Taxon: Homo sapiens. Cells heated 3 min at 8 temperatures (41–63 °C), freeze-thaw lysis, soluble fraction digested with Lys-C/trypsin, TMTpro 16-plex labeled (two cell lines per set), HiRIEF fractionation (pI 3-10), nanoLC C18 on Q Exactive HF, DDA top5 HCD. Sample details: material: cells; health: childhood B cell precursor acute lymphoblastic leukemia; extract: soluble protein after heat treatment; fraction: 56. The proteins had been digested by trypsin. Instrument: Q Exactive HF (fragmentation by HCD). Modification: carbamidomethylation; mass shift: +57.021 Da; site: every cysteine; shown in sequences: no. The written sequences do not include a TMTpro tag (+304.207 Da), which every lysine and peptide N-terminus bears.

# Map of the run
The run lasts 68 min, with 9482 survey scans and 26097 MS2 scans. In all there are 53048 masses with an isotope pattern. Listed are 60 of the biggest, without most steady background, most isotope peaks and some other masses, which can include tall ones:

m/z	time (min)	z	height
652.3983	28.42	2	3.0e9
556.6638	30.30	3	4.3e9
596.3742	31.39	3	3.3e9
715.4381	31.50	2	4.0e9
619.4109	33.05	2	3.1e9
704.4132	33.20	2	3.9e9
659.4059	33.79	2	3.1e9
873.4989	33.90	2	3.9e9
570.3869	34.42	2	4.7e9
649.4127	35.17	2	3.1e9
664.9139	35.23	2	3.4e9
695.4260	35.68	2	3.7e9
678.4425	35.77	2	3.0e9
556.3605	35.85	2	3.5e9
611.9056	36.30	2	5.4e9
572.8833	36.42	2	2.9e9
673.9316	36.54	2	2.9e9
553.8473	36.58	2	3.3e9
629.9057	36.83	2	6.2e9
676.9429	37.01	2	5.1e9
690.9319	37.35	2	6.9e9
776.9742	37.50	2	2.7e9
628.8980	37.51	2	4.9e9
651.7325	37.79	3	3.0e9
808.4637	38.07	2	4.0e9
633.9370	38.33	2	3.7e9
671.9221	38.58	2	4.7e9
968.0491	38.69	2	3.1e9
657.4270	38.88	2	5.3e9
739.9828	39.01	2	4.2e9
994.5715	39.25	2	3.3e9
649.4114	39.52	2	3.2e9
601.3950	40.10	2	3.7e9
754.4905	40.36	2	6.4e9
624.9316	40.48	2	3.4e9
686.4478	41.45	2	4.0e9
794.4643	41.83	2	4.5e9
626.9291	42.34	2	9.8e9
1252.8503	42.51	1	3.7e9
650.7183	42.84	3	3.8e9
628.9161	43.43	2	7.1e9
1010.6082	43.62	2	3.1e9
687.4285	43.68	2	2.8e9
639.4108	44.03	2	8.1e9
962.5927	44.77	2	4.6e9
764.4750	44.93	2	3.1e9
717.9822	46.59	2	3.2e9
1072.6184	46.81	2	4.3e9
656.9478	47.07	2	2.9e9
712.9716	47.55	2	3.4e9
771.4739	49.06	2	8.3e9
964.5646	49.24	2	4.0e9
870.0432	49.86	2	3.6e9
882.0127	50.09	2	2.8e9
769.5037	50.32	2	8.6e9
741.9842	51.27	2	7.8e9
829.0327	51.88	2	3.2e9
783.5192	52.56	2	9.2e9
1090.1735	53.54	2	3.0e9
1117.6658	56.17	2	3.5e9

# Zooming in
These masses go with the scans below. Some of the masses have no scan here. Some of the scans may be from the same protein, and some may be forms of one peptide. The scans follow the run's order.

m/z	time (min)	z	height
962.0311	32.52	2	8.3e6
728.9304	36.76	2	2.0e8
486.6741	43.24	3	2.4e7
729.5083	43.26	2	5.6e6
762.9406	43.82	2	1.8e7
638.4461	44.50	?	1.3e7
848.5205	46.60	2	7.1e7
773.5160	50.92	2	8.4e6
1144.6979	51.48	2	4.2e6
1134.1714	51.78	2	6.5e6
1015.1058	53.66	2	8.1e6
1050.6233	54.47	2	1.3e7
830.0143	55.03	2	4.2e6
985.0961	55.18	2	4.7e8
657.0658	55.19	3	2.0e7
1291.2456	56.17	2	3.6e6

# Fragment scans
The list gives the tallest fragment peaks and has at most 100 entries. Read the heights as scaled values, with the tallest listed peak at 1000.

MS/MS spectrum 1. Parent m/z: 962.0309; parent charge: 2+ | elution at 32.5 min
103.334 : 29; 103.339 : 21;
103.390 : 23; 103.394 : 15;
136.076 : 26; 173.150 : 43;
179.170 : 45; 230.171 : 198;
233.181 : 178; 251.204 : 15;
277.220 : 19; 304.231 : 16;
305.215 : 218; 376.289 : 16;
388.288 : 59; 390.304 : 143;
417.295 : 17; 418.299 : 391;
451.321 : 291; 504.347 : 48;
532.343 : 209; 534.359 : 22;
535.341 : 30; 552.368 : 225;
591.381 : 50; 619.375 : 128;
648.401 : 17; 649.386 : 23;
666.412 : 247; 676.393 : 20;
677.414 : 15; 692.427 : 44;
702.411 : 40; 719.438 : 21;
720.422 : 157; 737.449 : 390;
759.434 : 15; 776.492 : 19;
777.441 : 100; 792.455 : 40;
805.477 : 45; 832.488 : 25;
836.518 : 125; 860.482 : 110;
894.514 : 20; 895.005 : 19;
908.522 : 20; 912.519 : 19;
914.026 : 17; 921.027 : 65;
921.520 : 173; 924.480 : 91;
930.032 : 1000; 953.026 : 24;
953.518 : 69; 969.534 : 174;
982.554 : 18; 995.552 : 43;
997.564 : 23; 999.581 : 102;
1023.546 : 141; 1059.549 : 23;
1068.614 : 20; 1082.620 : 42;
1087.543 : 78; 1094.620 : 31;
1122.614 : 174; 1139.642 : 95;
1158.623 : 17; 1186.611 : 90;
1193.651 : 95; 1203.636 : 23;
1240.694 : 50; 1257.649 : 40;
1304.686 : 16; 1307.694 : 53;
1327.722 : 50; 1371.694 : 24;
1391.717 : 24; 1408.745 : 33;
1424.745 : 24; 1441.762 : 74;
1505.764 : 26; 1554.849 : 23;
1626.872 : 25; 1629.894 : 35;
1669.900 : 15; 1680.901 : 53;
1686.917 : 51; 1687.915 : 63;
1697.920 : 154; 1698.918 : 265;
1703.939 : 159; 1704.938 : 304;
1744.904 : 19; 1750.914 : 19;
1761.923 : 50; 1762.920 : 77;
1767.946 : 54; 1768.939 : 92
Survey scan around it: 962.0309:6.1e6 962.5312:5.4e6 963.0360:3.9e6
What each peak is: [(136.076, "Y immonium"), (305.215, "whole tag"), (390.304, "a1"), (418.299, "b1"), (451.321, "y1"), (504.347, "a2"), (532.343, "b2"), (534.359, "y2-H2O"), (535.341, "y2-NH3"), (552.368, "y2"), (591.381, "a3"), (619.375, "b3"), (648.401, "y3-H2O"), (649.386, "y3-NH3"), (666.412, "y3"), (692.427, "a4"), (702.411, "b4-H2O"), (719.438, "y4-H2O"), (720.422, "b4"), (737.449, "y4"), (759.434, "b5-H2O"), (777.441, "b5"), (836.518, "y5"), (860.482, "b6-CH4SO"), (924.480, "b6"), (930.032, "precursor-CH4SO^2"), (953.026, "precursor-H2O^2"), (953.518, "precursor-NH3^2"), (982.554, "y6-NH3"), (999.581, "y6"), (1023.546, "b7-CH4SO"), (1059.549, "a7"), (1082.620, "y7-CH4SO"), (1087.543, "b7"), (1122.614, "b8-CH4SO"), (1139.642, "y8-CH4SO"), (1158.623, "a8"), (1186.611, "b8"), (1193.651, "b9-CH4SO"), (1203.636, "y8"), (1240.694, "y9-CH4SO"), (1257.649, "b9"), (1304.686, "y9"), (1307.694, "b10-CH4SO"), (1327.722, "y10-CH4SO"), (1371.694, "b10"), (1391.717, "y10"), (1408.745, "b11-CH4SO"), (1441.762, "y11-CH4SO"), (1505.764, "y11")]
Best candidate: LNSTGM[Oxidation]YVANTK [0.99]

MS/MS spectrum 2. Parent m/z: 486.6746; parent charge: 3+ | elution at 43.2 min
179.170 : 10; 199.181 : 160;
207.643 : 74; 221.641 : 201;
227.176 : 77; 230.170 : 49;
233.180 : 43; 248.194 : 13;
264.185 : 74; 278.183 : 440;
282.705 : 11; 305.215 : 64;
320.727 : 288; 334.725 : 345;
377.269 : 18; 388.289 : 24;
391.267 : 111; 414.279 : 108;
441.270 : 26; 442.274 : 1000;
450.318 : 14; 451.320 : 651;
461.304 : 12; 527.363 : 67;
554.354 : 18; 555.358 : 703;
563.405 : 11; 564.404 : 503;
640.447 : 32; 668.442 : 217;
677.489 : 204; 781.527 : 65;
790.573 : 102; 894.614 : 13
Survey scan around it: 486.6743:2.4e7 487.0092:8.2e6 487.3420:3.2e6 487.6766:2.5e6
What each peak is: [(199.181, "internal LI-CO"), (221.641, "b1^2"), (227.176, "internal LI"), (278.183, "b2^2"), (282.705, "y2^2"), (305.215, "whole tag"), (334.725, "b3^2"), (391.267, "b4^2"), (414.279, "a1"), (442.274, "b1"), (451.320, "y1"), (527.363, "a2"), (555.358, "b2"), (564.404, "y2"), (640.447, "a3"), (668.442, "b3"), (677.489, "y3"), (781.527, "b4"), (790.573, "y4"), (894.614, "b5")]
Best candidate: HLILLIK [0.99]

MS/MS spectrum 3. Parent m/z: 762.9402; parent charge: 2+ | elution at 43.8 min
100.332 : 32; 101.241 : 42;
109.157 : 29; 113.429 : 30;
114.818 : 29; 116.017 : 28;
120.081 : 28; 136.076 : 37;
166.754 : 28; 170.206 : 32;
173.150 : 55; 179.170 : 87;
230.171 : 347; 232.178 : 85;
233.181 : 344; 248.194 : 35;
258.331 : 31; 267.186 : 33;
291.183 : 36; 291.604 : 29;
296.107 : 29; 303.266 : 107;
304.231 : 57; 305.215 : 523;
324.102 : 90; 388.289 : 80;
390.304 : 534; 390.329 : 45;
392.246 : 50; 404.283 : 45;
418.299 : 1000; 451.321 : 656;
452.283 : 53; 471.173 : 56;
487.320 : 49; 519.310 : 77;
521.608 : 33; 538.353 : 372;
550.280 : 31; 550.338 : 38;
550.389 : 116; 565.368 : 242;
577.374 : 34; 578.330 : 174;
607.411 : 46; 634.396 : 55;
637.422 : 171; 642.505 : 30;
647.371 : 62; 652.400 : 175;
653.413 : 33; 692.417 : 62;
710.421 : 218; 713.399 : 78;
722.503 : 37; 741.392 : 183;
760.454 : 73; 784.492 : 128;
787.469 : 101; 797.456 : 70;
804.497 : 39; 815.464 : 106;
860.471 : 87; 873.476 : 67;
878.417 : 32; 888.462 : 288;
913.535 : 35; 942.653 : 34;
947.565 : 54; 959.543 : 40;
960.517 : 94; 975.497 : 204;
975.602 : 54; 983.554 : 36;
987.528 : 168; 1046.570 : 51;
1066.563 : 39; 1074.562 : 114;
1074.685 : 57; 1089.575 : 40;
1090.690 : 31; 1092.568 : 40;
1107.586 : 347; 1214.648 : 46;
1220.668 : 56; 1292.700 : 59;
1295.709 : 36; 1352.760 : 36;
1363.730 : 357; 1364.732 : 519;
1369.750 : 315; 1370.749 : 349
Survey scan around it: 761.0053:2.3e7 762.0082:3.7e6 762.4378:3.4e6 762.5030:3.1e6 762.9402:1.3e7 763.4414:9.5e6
What each peak is: [(120.081, "F immonium"), (136.076, "Y immonium"), (305.215, "whole tag"), (390.304, "a1"), (418.299, "b1"), (451.321, "y1"), (550.389, "y2"), (565.368, "b2"), (634.396, "b3-H2O"), (652.400, "b3"), (710.421, "y3"), (787.469, "a4"), (797.456, "b4-H2O"), (815.464, "b4"), (873.476, "y4"), (960.517, "y5"), (975.497, "b5"), (1046.570, "a6"), (1074.562, "b6"), (1089.575, "y6-H2O"), (1107.586, "y6")]
Best candidate: LFSYCVK [0.99]

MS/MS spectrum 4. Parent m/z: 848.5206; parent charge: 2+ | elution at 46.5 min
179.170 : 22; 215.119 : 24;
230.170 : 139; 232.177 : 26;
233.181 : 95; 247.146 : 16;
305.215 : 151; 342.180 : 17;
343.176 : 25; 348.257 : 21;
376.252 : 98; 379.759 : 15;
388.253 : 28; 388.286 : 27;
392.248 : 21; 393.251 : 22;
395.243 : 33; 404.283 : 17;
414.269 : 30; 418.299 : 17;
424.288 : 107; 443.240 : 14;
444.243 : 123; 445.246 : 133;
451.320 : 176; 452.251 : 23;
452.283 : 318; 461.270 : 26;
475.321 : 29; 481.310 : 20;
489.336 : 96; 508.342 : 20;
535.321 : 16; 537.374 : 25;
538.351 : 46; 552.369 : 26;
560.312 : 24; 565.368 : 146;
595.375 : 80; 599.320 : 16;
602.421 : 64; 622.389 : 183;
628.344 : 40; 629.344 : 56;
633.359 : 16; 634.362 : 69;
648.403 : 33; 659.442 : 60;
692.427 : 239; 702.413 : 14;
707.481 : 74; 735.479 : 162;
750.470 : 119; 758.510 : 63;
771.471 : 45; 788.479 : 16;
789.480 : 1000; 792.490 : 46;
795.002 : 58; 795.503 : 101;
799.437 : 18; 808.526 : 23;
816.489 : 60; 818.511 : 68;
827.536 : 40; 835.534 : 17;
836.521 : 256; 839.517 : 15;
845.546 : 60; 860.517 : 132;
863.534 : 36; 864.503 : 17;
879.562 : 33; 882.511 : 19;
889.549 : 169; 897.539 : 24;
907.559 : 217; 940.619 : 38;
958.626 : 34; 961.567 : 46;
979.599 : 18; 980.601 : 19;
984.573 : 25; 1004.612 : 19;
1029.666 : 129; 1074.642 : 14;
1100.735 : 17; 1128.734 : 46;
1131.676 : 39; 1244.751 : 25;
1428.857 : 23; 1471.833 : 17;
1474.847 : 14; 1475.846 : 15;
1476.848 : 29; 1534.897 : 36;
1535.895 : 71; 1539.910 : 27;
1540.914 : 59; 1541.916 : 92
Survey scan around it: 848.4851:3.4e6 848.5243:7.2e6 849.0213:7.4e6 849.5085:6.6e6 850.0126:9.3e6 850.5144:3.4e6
What each peak is: [(305.215, "whole tag"), (395.243, "y5^2"), (424.288, "a1"), (451.320, "y1"), (452.283, "b1"), (537.374, "a2"), (538.351, "y2"), (565.368, "b2"), (595.375, "y3"), (622.389, "b3"), (692.427, "y4"), (707.481, "a4"), (735.479, "b4"), (771.471, "y5-H2O"), (789.480, "y5"), (808.526, "a5"), (818.511, "b5-H2O"), (836.521, "b5"), (839.517, "precursor-H2O^2"), (860.517, "y6"), (879.562, "a6"), (889.549, "b6-H2O"), (907.559, "b6"), (961.567, "y7"), (1004.612, "b7"), (1074.642, "y8"), (1131.676, "y9"), (1244.751, "y10")]
Best candidate: FLGLTAPPGSK [0.99]

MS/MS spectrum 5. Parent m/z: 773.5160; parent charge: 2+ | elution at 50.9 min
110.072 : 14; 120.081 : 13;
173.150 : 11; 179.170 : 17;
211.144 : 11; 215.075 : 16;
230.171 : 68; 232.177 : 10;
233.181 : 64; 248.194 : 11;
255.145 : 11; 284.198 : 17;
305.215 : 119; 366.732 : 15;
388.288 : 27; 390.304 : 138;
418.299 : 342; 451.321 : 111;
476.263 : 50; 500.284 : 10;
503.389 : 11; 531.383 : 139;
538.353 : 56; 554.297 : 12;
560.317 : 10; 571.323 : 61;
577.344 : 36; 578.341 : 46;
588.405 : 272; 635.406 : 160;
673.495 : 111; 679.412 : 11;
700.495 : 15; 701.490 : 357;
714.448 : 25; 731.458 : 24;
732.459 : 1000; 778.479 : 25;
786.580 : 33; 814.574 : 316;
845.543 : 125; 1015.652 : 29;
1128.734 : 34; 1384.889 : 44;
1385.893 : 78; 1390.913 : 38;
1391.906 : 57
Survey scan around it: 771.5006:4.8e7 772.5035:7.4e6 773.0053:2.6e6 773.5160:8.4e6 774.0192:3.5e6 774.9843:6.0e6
What each peak is: [(211.144, "internal LP"), (284.198, "internal LGI"), (305.215, "whole tag"), (366.732, "y4^2"), (390.304, "a1"), (418.299, "b1"), (451.321, "y1"), (503.389, "a2"), (531.383, "b2"), (538.353, "y2"), (588.405, "b3"), (635.406, "y3"), (673.495, "a4"), (701.490, "b4"), (714.448, "y4-H2O"), (732.459, "y4"), (786.580, "a5"), (814.574, "b5"), (845.543, "y5"), (1015.652, "y7"), (1128.734, "y8")]
Best candidate: ILGILPPSK [0.99]

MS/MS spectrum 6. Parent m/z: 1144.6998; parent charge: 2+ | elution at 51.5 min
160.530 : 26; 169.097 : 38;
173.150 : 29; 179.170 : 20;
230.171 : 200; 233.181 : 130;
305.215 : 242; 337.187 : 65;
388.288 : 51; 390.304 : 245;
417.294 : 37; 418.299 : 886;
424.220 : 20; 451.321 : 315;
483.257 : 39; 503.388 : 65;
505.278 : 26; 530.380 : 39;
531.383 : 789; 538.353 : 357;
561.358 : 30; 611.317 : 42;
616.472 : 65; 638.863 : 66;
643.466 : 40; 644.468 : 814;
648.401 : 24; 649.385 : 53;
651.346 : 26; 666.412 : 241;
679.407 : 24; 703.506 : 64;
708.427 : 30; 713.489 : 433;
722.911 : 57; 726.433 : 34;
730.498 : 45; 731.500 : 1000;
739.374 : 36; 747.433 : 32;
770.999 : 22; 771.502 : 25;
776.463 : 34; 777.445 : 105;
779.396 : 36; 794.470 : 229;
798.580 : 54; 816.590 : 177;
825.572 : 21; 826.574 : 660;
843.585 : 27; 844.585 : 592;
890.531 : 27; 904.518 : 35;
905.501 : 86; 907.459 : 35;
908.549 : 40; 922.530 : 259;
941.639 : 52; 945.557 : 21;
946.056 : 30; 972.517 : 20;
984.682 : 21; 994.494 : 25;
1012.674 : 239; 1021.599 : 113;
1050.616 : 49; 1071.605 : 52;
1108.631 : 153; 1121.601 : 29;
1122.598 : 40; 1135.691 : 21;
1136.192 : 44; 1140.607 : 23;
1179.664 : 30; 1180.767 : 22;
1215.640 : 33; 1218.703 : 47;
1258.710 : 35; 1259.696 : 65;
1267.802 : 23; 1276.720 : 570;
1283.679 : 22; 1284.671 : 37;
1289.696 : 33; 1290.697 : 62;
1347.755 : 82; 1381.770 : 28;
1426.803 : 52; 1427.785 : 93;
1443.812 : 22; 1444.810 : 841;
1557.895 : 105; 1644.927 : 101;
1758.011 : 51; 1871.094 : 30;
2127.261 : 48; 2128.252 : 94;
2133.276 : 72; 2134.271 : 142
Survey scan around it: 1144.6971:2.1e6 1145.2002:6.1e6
What each peak is: [(169.097, "internal PA"), (305.215, "whole tag"), (337.187, "internal PAPA"), (390.304, "a1"), (418.299, "b1"), (424.220, "internal PAPAS"), (451.321, "y1"), (483.257, "internal PASVQ"), (503.388, "a2"), (531.383, "b2"), (538.353, "y2"), (611.317, "internal PASVQQ"), (616.472, "a3"), (638.863, "y9^2"), (644.468, "b3"), (648.401, "y3-H2O"), (649.385, "y3-NH3"), (666.412, "y3"), (703.506, "a4"), (713.489, "b4-H2O"), (722.911, "y11^2"), (731.500, "b4"), (776.463, "y4-H2O"), (777.445, "y4-NH3"), (794.470, "y4"), (816.590, "a5"), (826.574, "b5-H2O"), (844.585, "b5"), (904.518, "y5-H2O"), (905.501, "y5-NH3"), (922.530, "y5"), (941.639, "b6"), (984.682, "a7"), (1012.674, "b7"), (1021.599, "y6"), (1108.631, "y7"), (1135.691, "precursor-H2O^2"), (1136.192, "precursor-NH3^2"), (1179.664, "y8"), (1180.767, "b9"), (1258.710, "y9-H2O"), (1259.696, "y9-NH3"), (1267.802, "b10"), (1276.720, "y9"), (1347.755, "y10"), (1426.803, "y11-H2O"), (1427.785, "y11-NH3"), (1444.810, "y11"), (1557.895, "y12"), (1644.927, "y13"), (1758.011, "y14"), (1871.094, "y15")]
Best candidate: LLLSLPAPASVQQQSK [0.99]

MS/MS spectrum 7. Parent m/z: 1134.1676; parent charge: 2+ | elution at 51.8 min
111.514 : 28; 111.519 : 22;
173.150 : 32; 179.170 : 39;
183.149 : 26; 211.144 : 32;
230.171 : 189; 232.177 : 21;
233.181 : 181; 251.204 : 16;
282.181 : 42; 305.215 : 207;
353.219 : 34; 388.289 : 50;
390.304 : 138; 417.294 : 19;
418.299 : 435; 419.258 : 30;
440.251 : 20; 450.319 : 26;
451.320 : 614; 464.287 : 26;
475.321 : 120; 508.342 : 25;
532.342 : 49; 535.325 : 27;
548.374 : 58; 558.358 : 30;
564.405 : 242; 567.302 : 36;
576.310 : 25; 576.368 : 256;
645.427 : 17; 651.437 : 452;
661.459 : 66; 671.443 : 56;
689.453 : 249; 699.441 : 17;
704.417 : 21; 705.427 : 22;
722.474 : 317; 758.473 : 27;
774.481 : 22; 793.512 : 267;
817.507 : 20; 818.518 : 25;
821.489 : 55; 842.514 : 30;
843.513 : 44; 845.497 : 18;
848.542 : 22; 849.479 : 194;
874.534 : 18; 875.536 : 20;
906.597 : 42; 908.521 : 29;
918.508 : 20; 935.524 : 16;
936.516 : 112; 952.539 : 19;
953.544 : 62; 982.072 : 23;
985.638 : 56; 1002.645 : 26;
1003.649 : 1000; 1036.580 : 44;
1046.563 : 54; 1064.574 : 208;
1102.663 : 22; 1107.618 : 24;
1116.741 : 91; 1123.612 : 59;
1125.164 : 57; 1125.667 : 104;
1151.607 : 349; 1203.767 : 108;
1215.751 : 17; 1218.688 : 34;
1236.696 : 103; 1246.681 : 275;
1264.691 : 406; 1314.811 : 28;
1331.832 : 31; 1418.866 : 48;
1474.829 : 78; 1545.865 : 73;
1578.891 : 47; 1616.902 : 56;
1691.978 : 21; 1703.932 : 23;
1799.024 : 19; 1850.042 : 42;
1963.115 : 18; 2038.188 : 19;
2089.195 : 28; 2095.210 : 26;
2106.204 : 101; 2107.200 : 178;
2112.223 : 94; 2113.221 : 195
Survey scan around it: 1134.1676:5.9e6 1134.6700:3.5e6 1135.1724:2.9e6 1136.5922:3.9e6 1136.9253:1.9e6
What each peak is: [(183.149, "internal LP-CO"), (211.144, "internal LP"), (282.181, "internal PLA"), (305.215, "whole tag"), (353.219, "internal PLAA"), (390.304, "a1"), (418.299, "b1"), (440.251, "internal PLAAS"), (451.320, "y1"), (475.321, "b2"), (548.374, "a3"), (558.358, "b3-H2O"), (564.405, "y2"), (576.368, "b3"), (651.437, "y3"), (661.459, "a4"), (671.443, "b4-H2O"), (689.453, "b4"), (722.474, "y4"), (793.512, "y5"), (821.489, "a5"), (849.479, "b5"), (906.597, "y6"), (908.521, "a6"), (918.508, "b6-H2O"), (936.516, "b6"), (985.638, "y7-H2O"), (1003.649, "y7"), (1036.580, "a7"), (1046.563, "b7-H2O"), (1064.574, "b7"), (1116.741, "y8"), (1123.612, "a8"), (1125.164, "precursor-H2O^2"), (1125.667, "precursor-NH3^2"), (1151.607, "b8"), (1203.767, "y9"), (1236.696, "a9"), (1246.681, "b9-H2O"), (1264.691, "b9"), (1331.832, "y10"), (1418.866, "y11"), (1474.829, "b11"), (1545.865, "b12"), (1578.891, "y12"), (1616.902, "b13"), (1691.978, "y13"), (1703.932, "b14"), (1799.024, "b15-H2O"), (1850.042, "y15")]
Best candidate: LGTLCSQSLPLAASLK [0.99]

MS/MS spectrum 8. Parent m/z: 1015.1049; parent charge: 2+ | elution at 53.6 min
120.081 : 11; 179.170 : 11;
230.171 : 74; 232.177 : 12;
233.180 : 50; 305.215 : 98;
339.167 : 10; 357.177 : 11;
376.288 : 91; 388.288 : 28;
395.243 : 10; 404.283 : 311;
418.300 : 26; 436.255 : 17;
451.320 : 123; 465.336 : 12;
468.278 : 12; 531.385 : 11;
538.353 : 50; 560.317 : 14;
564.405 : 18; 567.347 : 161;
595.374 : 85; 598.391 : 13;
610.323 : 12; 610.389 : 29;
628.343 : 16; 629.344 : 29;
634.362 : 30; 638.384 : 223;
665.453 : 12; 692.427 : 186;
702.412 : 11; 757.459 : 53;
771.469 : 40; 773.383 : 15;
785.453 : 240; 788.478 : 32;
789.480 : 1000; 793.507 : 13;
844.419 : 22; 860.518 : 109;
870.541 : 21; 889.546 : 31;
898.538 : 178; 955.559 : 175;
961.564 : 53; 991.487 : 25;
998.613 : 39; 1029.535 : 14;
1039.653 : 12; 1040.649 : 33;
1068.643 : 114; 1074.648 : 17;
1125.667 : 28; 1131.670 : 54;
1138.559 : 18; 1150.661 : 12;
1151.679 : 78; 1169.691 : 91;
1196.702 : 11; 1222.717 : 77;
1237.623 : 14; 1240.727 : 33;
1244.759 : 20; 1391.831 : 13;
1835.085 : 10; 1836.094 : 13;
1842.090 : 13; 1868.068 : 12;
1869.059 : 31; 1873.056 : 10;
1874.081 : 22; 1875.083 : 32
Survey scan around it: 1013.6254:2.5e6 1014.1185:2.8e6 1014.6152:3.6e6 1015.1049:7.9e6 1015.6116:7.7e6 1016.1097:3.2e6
Compared with scan 4, this peptide measures about 333.17 Da heavier. Shared peaks include that scan's y3, y4, y5, y6, y7, y8, y9 and y10. Shifted by that mass: scan 4's b1 to 785.453 (b4 here), b2 to 898.538 (b5 here), b3 to 955.559 (b6 here), b4 to 1068.643 (b7 here), b5 to 1169.691 (b8 here).
What each peak is: [(120.081, "F immonium"), (305.215, "whole tag"), (339.167, "internal PPGS"), (376.288, "a1"), (404.283, "b1"), (451.320, "y1"), (538.353, "y2"), (567.347, "b2"), (595.374, "y3"), (610.389, "a3"), (638.384, "b3"), (692.427, "y4"), (757.459, "a4"), (771.469, "y5-H2O"), (785.453, "b4"), (789.480, "y5"), (860.518, "y6"), (870.541, "a5"), (898.538, "b5"), (955.559, "b6"), (961.564, "y7"), (1040.649, "a7"), (1068.643, "b7"), (1074.648, "y8"), (1131.670, "y9"), (1151.679, "b8-H2O"), (1169.691, "b8"), (1222.717, "b9-H2O"), (1240.727, "b9"), (1244.759, "y10"), (1391.831, "y11")]
Best candidate: VYAFLGLTAPPGSK [0.99]

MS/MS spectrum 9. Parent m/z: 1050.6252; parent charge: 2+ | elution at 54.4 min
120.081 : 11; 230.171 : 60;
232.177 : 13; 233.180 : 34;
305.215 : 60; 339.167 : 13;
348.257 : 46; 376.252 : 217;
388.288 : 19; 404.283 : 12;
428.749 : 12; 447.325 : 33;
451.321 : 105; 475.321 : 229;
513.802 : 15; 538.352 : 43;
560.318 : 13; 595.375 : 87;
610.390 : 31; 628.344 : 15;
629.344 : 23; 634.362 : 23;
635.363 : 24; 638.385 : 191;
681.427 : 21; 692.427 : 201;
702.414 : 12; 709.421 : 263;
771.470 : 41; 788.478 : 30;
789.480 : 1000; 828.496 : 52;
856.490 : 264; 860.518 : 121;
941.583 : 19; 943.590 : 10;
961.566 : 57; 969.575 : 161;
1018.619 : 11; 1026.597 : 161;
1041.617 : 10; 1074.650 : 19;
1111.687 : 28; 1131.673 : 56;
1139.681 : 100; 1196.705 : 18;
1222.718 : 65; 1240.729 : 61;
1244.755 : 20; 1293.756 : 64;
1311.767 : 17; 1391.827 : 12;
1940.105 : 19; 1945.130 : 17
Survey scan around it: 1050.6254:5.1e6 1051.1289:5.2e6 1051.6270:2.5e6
Relative to scan 8, this peptide measures about 71.04 Da heavier. Recurring here: scan 8's y4, y5, y6, y7, y8, y9, y10 and y11. Shifted by that mass: that scan's b1 to 475.321 (b2 here), b2 to 638.385 (b3 here), b3 to 709.421 (b4 here), b4 to 856.490 (b5 here), b5 to 969.575 (b6 here).
What each peak is: [(120.081, "F immonium"), (305.215, "whole tag"), (339.167, "internal PPGS"), (348.257, "a1"), (376.252, "b1"), (447.325, "a2"), (451.321, "y1"), (475.321, "b2"), (538.352, "y2"), (595.375, "y3"), (610.390, "a3"), (638.385, "b3"), (681.427, "a4"), (692.427, "y4"), (709.421, "b4"), (771.470, "y5-H2O"), (789.480, "y5"), (828.496, "a5"), (856.490, "b5"), (860.518, "y6"), (941.583, "a6"), (961.566, "y7"), (969.575, "b6"), (1026.597, "b7"), (1041.617, "precursor-H2O^2"), (1074.650, "y8"), (1111.687, "a8"), (1131.673, "y9"), (1139.681, "b8"), (1222.718, "b9-H2O"), (1240.729, "b9"), (1244.755, "y10"), (1293.756, "b10-H2O"), (1311.767, "b10"), (1391.827, "y11")]
Best candidate: AVYAFLGLTAPPGSK [0.99]

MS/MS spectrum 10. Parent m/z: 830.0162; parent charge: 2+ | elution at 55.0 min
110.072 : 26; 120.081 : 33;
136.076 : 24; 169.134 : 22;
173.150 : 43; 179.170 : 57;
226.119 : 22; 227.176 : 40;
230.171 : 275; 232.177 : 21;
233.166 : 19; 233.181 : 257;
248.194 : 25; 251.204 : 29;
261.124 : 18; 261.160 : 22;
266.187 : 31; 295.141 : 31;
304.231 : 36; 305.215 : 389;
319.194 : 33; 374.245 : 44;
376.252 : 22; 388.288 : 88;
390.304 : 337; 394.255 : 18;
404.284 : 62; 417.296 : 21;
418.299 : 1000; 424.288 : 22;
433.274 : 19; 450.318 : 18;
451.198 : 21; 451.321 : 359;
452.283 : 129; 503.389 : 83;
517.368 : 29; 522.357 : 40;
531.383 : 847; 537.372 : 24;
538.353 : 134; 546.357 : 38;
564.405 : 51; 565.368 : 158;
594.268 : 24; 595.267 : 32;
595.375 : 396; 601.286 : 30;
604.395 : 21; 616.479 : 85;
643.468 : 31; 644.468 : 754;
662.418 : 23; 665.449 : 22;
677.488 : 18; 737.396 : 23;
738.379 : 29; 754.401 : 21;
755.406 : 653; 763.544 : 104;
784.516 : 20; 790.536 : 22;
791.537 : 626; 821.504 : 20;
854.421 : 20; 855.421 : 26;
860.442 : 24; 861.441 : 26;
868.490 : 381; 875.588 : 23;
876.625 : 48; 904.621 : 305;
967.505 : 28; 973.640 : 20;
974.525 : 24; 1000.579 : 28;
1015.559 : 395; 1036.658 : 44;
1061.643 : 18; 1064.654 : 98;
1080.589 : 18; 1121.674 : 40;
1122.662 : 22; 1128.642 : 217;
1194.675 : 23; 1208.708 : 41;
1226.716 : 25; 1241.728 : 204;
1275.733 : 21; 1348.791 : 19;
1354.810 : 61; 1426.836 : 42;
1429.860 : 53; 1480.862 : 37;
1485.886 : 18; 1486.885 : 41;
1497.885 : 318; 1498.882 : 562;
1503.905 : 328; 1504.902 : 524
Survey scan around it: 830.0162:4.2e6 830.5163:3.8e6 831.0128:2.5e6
What each peak is: [(120.081, "F immonium"), (227.176, "internal LL"), (233.166, "internal LF-CO"), (261.160, "internal LF"), (305.215, "whole tag"), (374.245, "internal LLF"), (390.304, "a1"), (418.299, "b1"), (451.321, "y1"), (503.389, "a2"), (531.383, "b2"), (538.353, "y2"), (595.375, "y3"), (616.479, "a3"), (644.468, "b3"), (737.396, "y4-H2O"), (738.379, "y4-NH3"), (755.406, "y4"), (763.544, "a4"), (791.537, "b4"), (821.504, "precursor-NH3^2"), (868.490, "y5"), (876.625, "a5"), (904.621, "b5"), (1015.559, "y6"), (1036.658, "a6"), (1064.654, "b6"), (1121.674, "b7"), (1128.642, "y7"), (1208.708, "b8"), (1241.728, "y8")]
Best candidate: LLLFICGSK [0.99]

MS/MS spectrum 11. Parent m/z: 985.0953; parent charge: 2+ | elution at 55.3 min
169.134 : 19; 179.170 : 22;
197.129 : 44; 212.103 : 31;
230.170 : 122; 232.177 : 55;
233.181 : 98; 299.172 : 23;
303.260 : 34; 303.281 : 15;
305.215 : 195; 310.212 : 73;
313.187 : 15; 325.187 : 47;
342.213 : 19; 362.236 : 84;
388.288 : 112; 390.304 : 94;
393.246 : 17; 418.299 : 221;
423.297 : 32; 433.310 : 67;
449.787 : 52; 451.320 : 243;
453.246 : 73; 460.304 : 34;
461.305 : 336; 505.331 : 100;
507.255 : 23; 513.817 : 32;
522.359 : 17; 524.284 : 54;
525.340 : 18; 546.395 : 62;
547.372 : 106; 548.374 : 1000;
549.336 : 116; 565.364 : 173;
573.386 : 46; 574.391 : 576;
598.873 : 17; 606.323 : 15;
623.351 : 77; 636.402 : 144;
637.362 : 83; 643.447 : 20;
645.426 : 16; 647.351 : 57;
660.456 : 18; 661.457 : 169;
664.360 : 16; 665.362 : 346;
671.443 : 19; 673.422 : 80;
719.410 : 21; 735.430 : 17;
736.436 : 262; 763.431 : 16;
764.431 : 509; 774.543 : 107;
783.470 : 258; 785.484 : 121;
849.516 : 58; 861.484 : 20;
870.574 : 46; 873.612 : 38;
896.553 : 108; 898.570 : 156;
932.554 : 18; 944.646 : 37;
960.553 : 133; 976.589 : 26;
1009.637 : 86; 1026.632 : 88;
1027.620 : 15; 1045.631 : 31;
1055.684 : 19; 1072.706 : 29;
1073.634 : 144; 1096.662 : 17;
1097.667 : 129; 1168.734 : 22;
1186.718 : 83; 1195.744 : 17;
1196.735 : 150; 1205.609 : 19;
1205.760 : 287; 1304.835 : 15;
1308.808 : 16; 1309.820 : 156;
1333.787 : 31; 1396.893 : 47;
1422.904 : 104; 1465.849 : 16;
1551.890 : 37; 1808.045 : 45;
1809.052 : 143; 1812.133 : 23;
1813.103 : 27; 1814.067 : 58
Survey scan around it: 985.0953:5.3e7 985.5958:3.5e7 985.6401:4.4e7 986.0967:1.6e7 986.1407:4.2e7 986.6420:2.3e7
What each peak is: [(305.215, "whole tag"), (310.212, "internal PVL"), (390.304, "a1"), (418.299, "b1"), (423.297, "internal PVLI"), (433.310, "y1-H2O"), (451.320, "y1"), (505.331, "b2"), (565.364, "y2"), (636.402, "y3"), (637.362, "a3"), (647.351, "b3-H2O"), (665.362, "b3"), (736.436, "a4"), (764.431, "b4"), (783.470, "y4"), (861.484, "b5"), (896.553, "y5"), (932.554, "a6"), (960.553, "b6"), (976.589, "precursor-NH3^2"), (1009.637, "y6"), (1073.634, "b7"), (1186.718, "b8"), (1205.760, "y8"), (1304.835, "y9"), (1333.787, "b9"), (1551.890, "y11")]
Best candidate: LSCVPVLIFANK [0.99]

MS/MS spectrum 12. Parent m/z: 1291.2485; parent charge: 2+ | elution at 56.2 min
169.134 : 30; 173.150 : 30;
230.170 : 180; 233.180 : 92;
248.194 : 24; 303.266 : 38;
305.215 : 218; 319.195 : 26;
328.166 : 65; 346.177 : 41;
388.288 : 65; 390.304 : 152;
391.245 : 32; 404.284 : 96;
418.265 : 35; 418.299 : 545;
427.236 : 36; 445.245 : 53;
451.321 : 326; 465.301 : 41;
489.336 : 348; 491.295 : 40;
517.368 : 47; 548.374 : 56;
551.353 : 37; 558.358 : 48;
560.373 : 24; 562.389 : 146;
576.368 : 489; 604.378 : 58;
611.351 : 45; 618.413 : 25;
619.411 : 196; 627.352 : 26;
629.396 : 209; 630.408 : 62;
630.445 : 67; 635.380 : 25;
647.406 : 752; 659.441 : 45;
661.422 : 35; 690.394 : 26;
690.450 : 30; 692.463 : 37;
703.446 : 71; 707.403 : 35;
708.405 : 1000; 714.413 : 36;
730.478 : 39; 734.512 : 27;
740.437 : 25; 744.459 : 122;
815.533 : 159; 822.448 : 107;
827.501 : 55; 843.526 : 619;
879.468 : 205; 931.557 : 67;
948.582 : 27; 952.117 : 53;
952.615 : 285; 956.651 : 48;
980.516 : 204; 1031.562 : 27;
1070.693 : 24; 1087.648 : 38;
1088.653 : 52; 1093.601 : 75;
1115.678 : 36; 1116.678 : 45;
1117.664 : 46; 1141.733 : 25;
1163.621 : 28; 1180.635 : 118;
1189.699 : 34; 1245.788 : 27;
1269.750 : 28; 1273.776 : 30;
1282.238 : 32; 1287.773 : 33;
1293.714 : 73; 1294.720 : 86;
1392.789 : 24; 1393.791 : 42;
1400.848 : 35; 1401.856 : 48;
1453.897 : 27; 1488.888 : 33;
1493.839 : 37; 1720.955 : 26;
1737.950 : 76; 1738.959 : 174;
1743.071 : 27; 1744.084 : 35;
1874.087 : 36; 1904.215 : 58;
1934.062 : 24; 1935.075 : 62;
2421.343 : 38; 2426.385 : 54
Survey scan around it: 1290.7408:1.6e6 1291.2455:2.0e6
What each peak is: [(305.215, "whole tag"), (328.166, "internal PFT-H2O"), (346.177, "internal PFT"), (390.304, "a1"), (418.299, "b1"), (445.245, "internal VPFT"), (451.321, "y1"), (489.336, "b2"), (548.374, "a3"), (558.358, "b3-H2O"), (576.368, "b3"), (611.351, "y2"), (619.411, "a4"), (629.396, "b4-H2O"), (647.406, "b4"), (690.394, "y3-H2O"), (708.405, "y3"), (744.459, "b5"), (815.533, "a6"), (822.448, "y4"), (843.526, "b6"), (879.468, "y5"), (980.516, "y6"), (1087.648, "b8"), (1088.653, "b8+i"), (1093.601, "y7"), (1180.635, "y8"), (1269.750, "b10-H2O"), (1282.238, "precursor-NH3^2"), (1287.773, "b10"), (1293.714, "y9"), (1294.720, "y9+i"), (1392.789, "y10"), (1393.791, "y10+i"), (1400.848, "b11"), (1401.856, "b11+i"), (1493.839, "y11"), (1737.950, "y13"), (1738.959, "y13+i"), (1934.062, "y15"), (1935.075, "y15+i")]
Best candidate: LASAPVPFTVLSLTGNPCK picked at isotope +1 [0.99]

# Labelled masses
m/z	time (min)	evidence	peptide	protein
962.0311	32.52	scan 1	LNSTGM[Oxidation]YVANTK	UBR4
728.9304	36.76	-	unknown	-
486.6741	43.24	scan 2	HLILLIK	UBR4
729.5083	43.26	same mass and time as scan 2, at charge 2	HLILLIK	UBR4
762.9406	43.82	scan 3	LFSYCVK	UBR4
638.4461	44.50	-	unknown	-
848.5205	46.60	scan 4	FLGLTAPPGSK	SH3BGRL
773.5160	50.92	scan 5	ILGILPPSK	UBR4
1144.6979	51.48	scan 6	LLLSLPAPASVQQQSK	UBR4
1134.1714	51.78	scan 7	LGTLCSQSLPLAASLK	UBR4
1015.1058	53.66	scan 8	VYAFLGLTAPPGSK	SH3BGRL
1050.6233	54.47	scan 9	AVYAFLGLTAPPGSK	SH3BGRL
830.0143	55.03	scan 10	LLLFICGSK	UBR4
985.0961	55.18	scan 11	LSCVPVLIFANK	ARL3
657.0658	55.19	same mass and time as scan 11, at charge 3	LSCVPVLIFANK	ARL3
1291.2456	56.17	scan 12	LASAPVPFTVLSLTGNPCK picked at isotope +1	UBR4

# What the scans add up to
- Scans 1, 2, 3, 5, 6, 7, 10 and 12: 8 peptides of E3 ubiquitin-protein ligase UBR4 (UBR4, Q5T4S7). These scans cover residues 128-134, 1009-1017, 1270-1285, 1945-1963, 2321-2332, 2511-2526, 3213-3221 and 4511-4517 of its 5183 residues.
- Scans 4, 8 and 9: 3 peptides of Adapter SH3BGRL (SH3BGRL, O75368). These scans cover residues 90-104 of its 114 residues.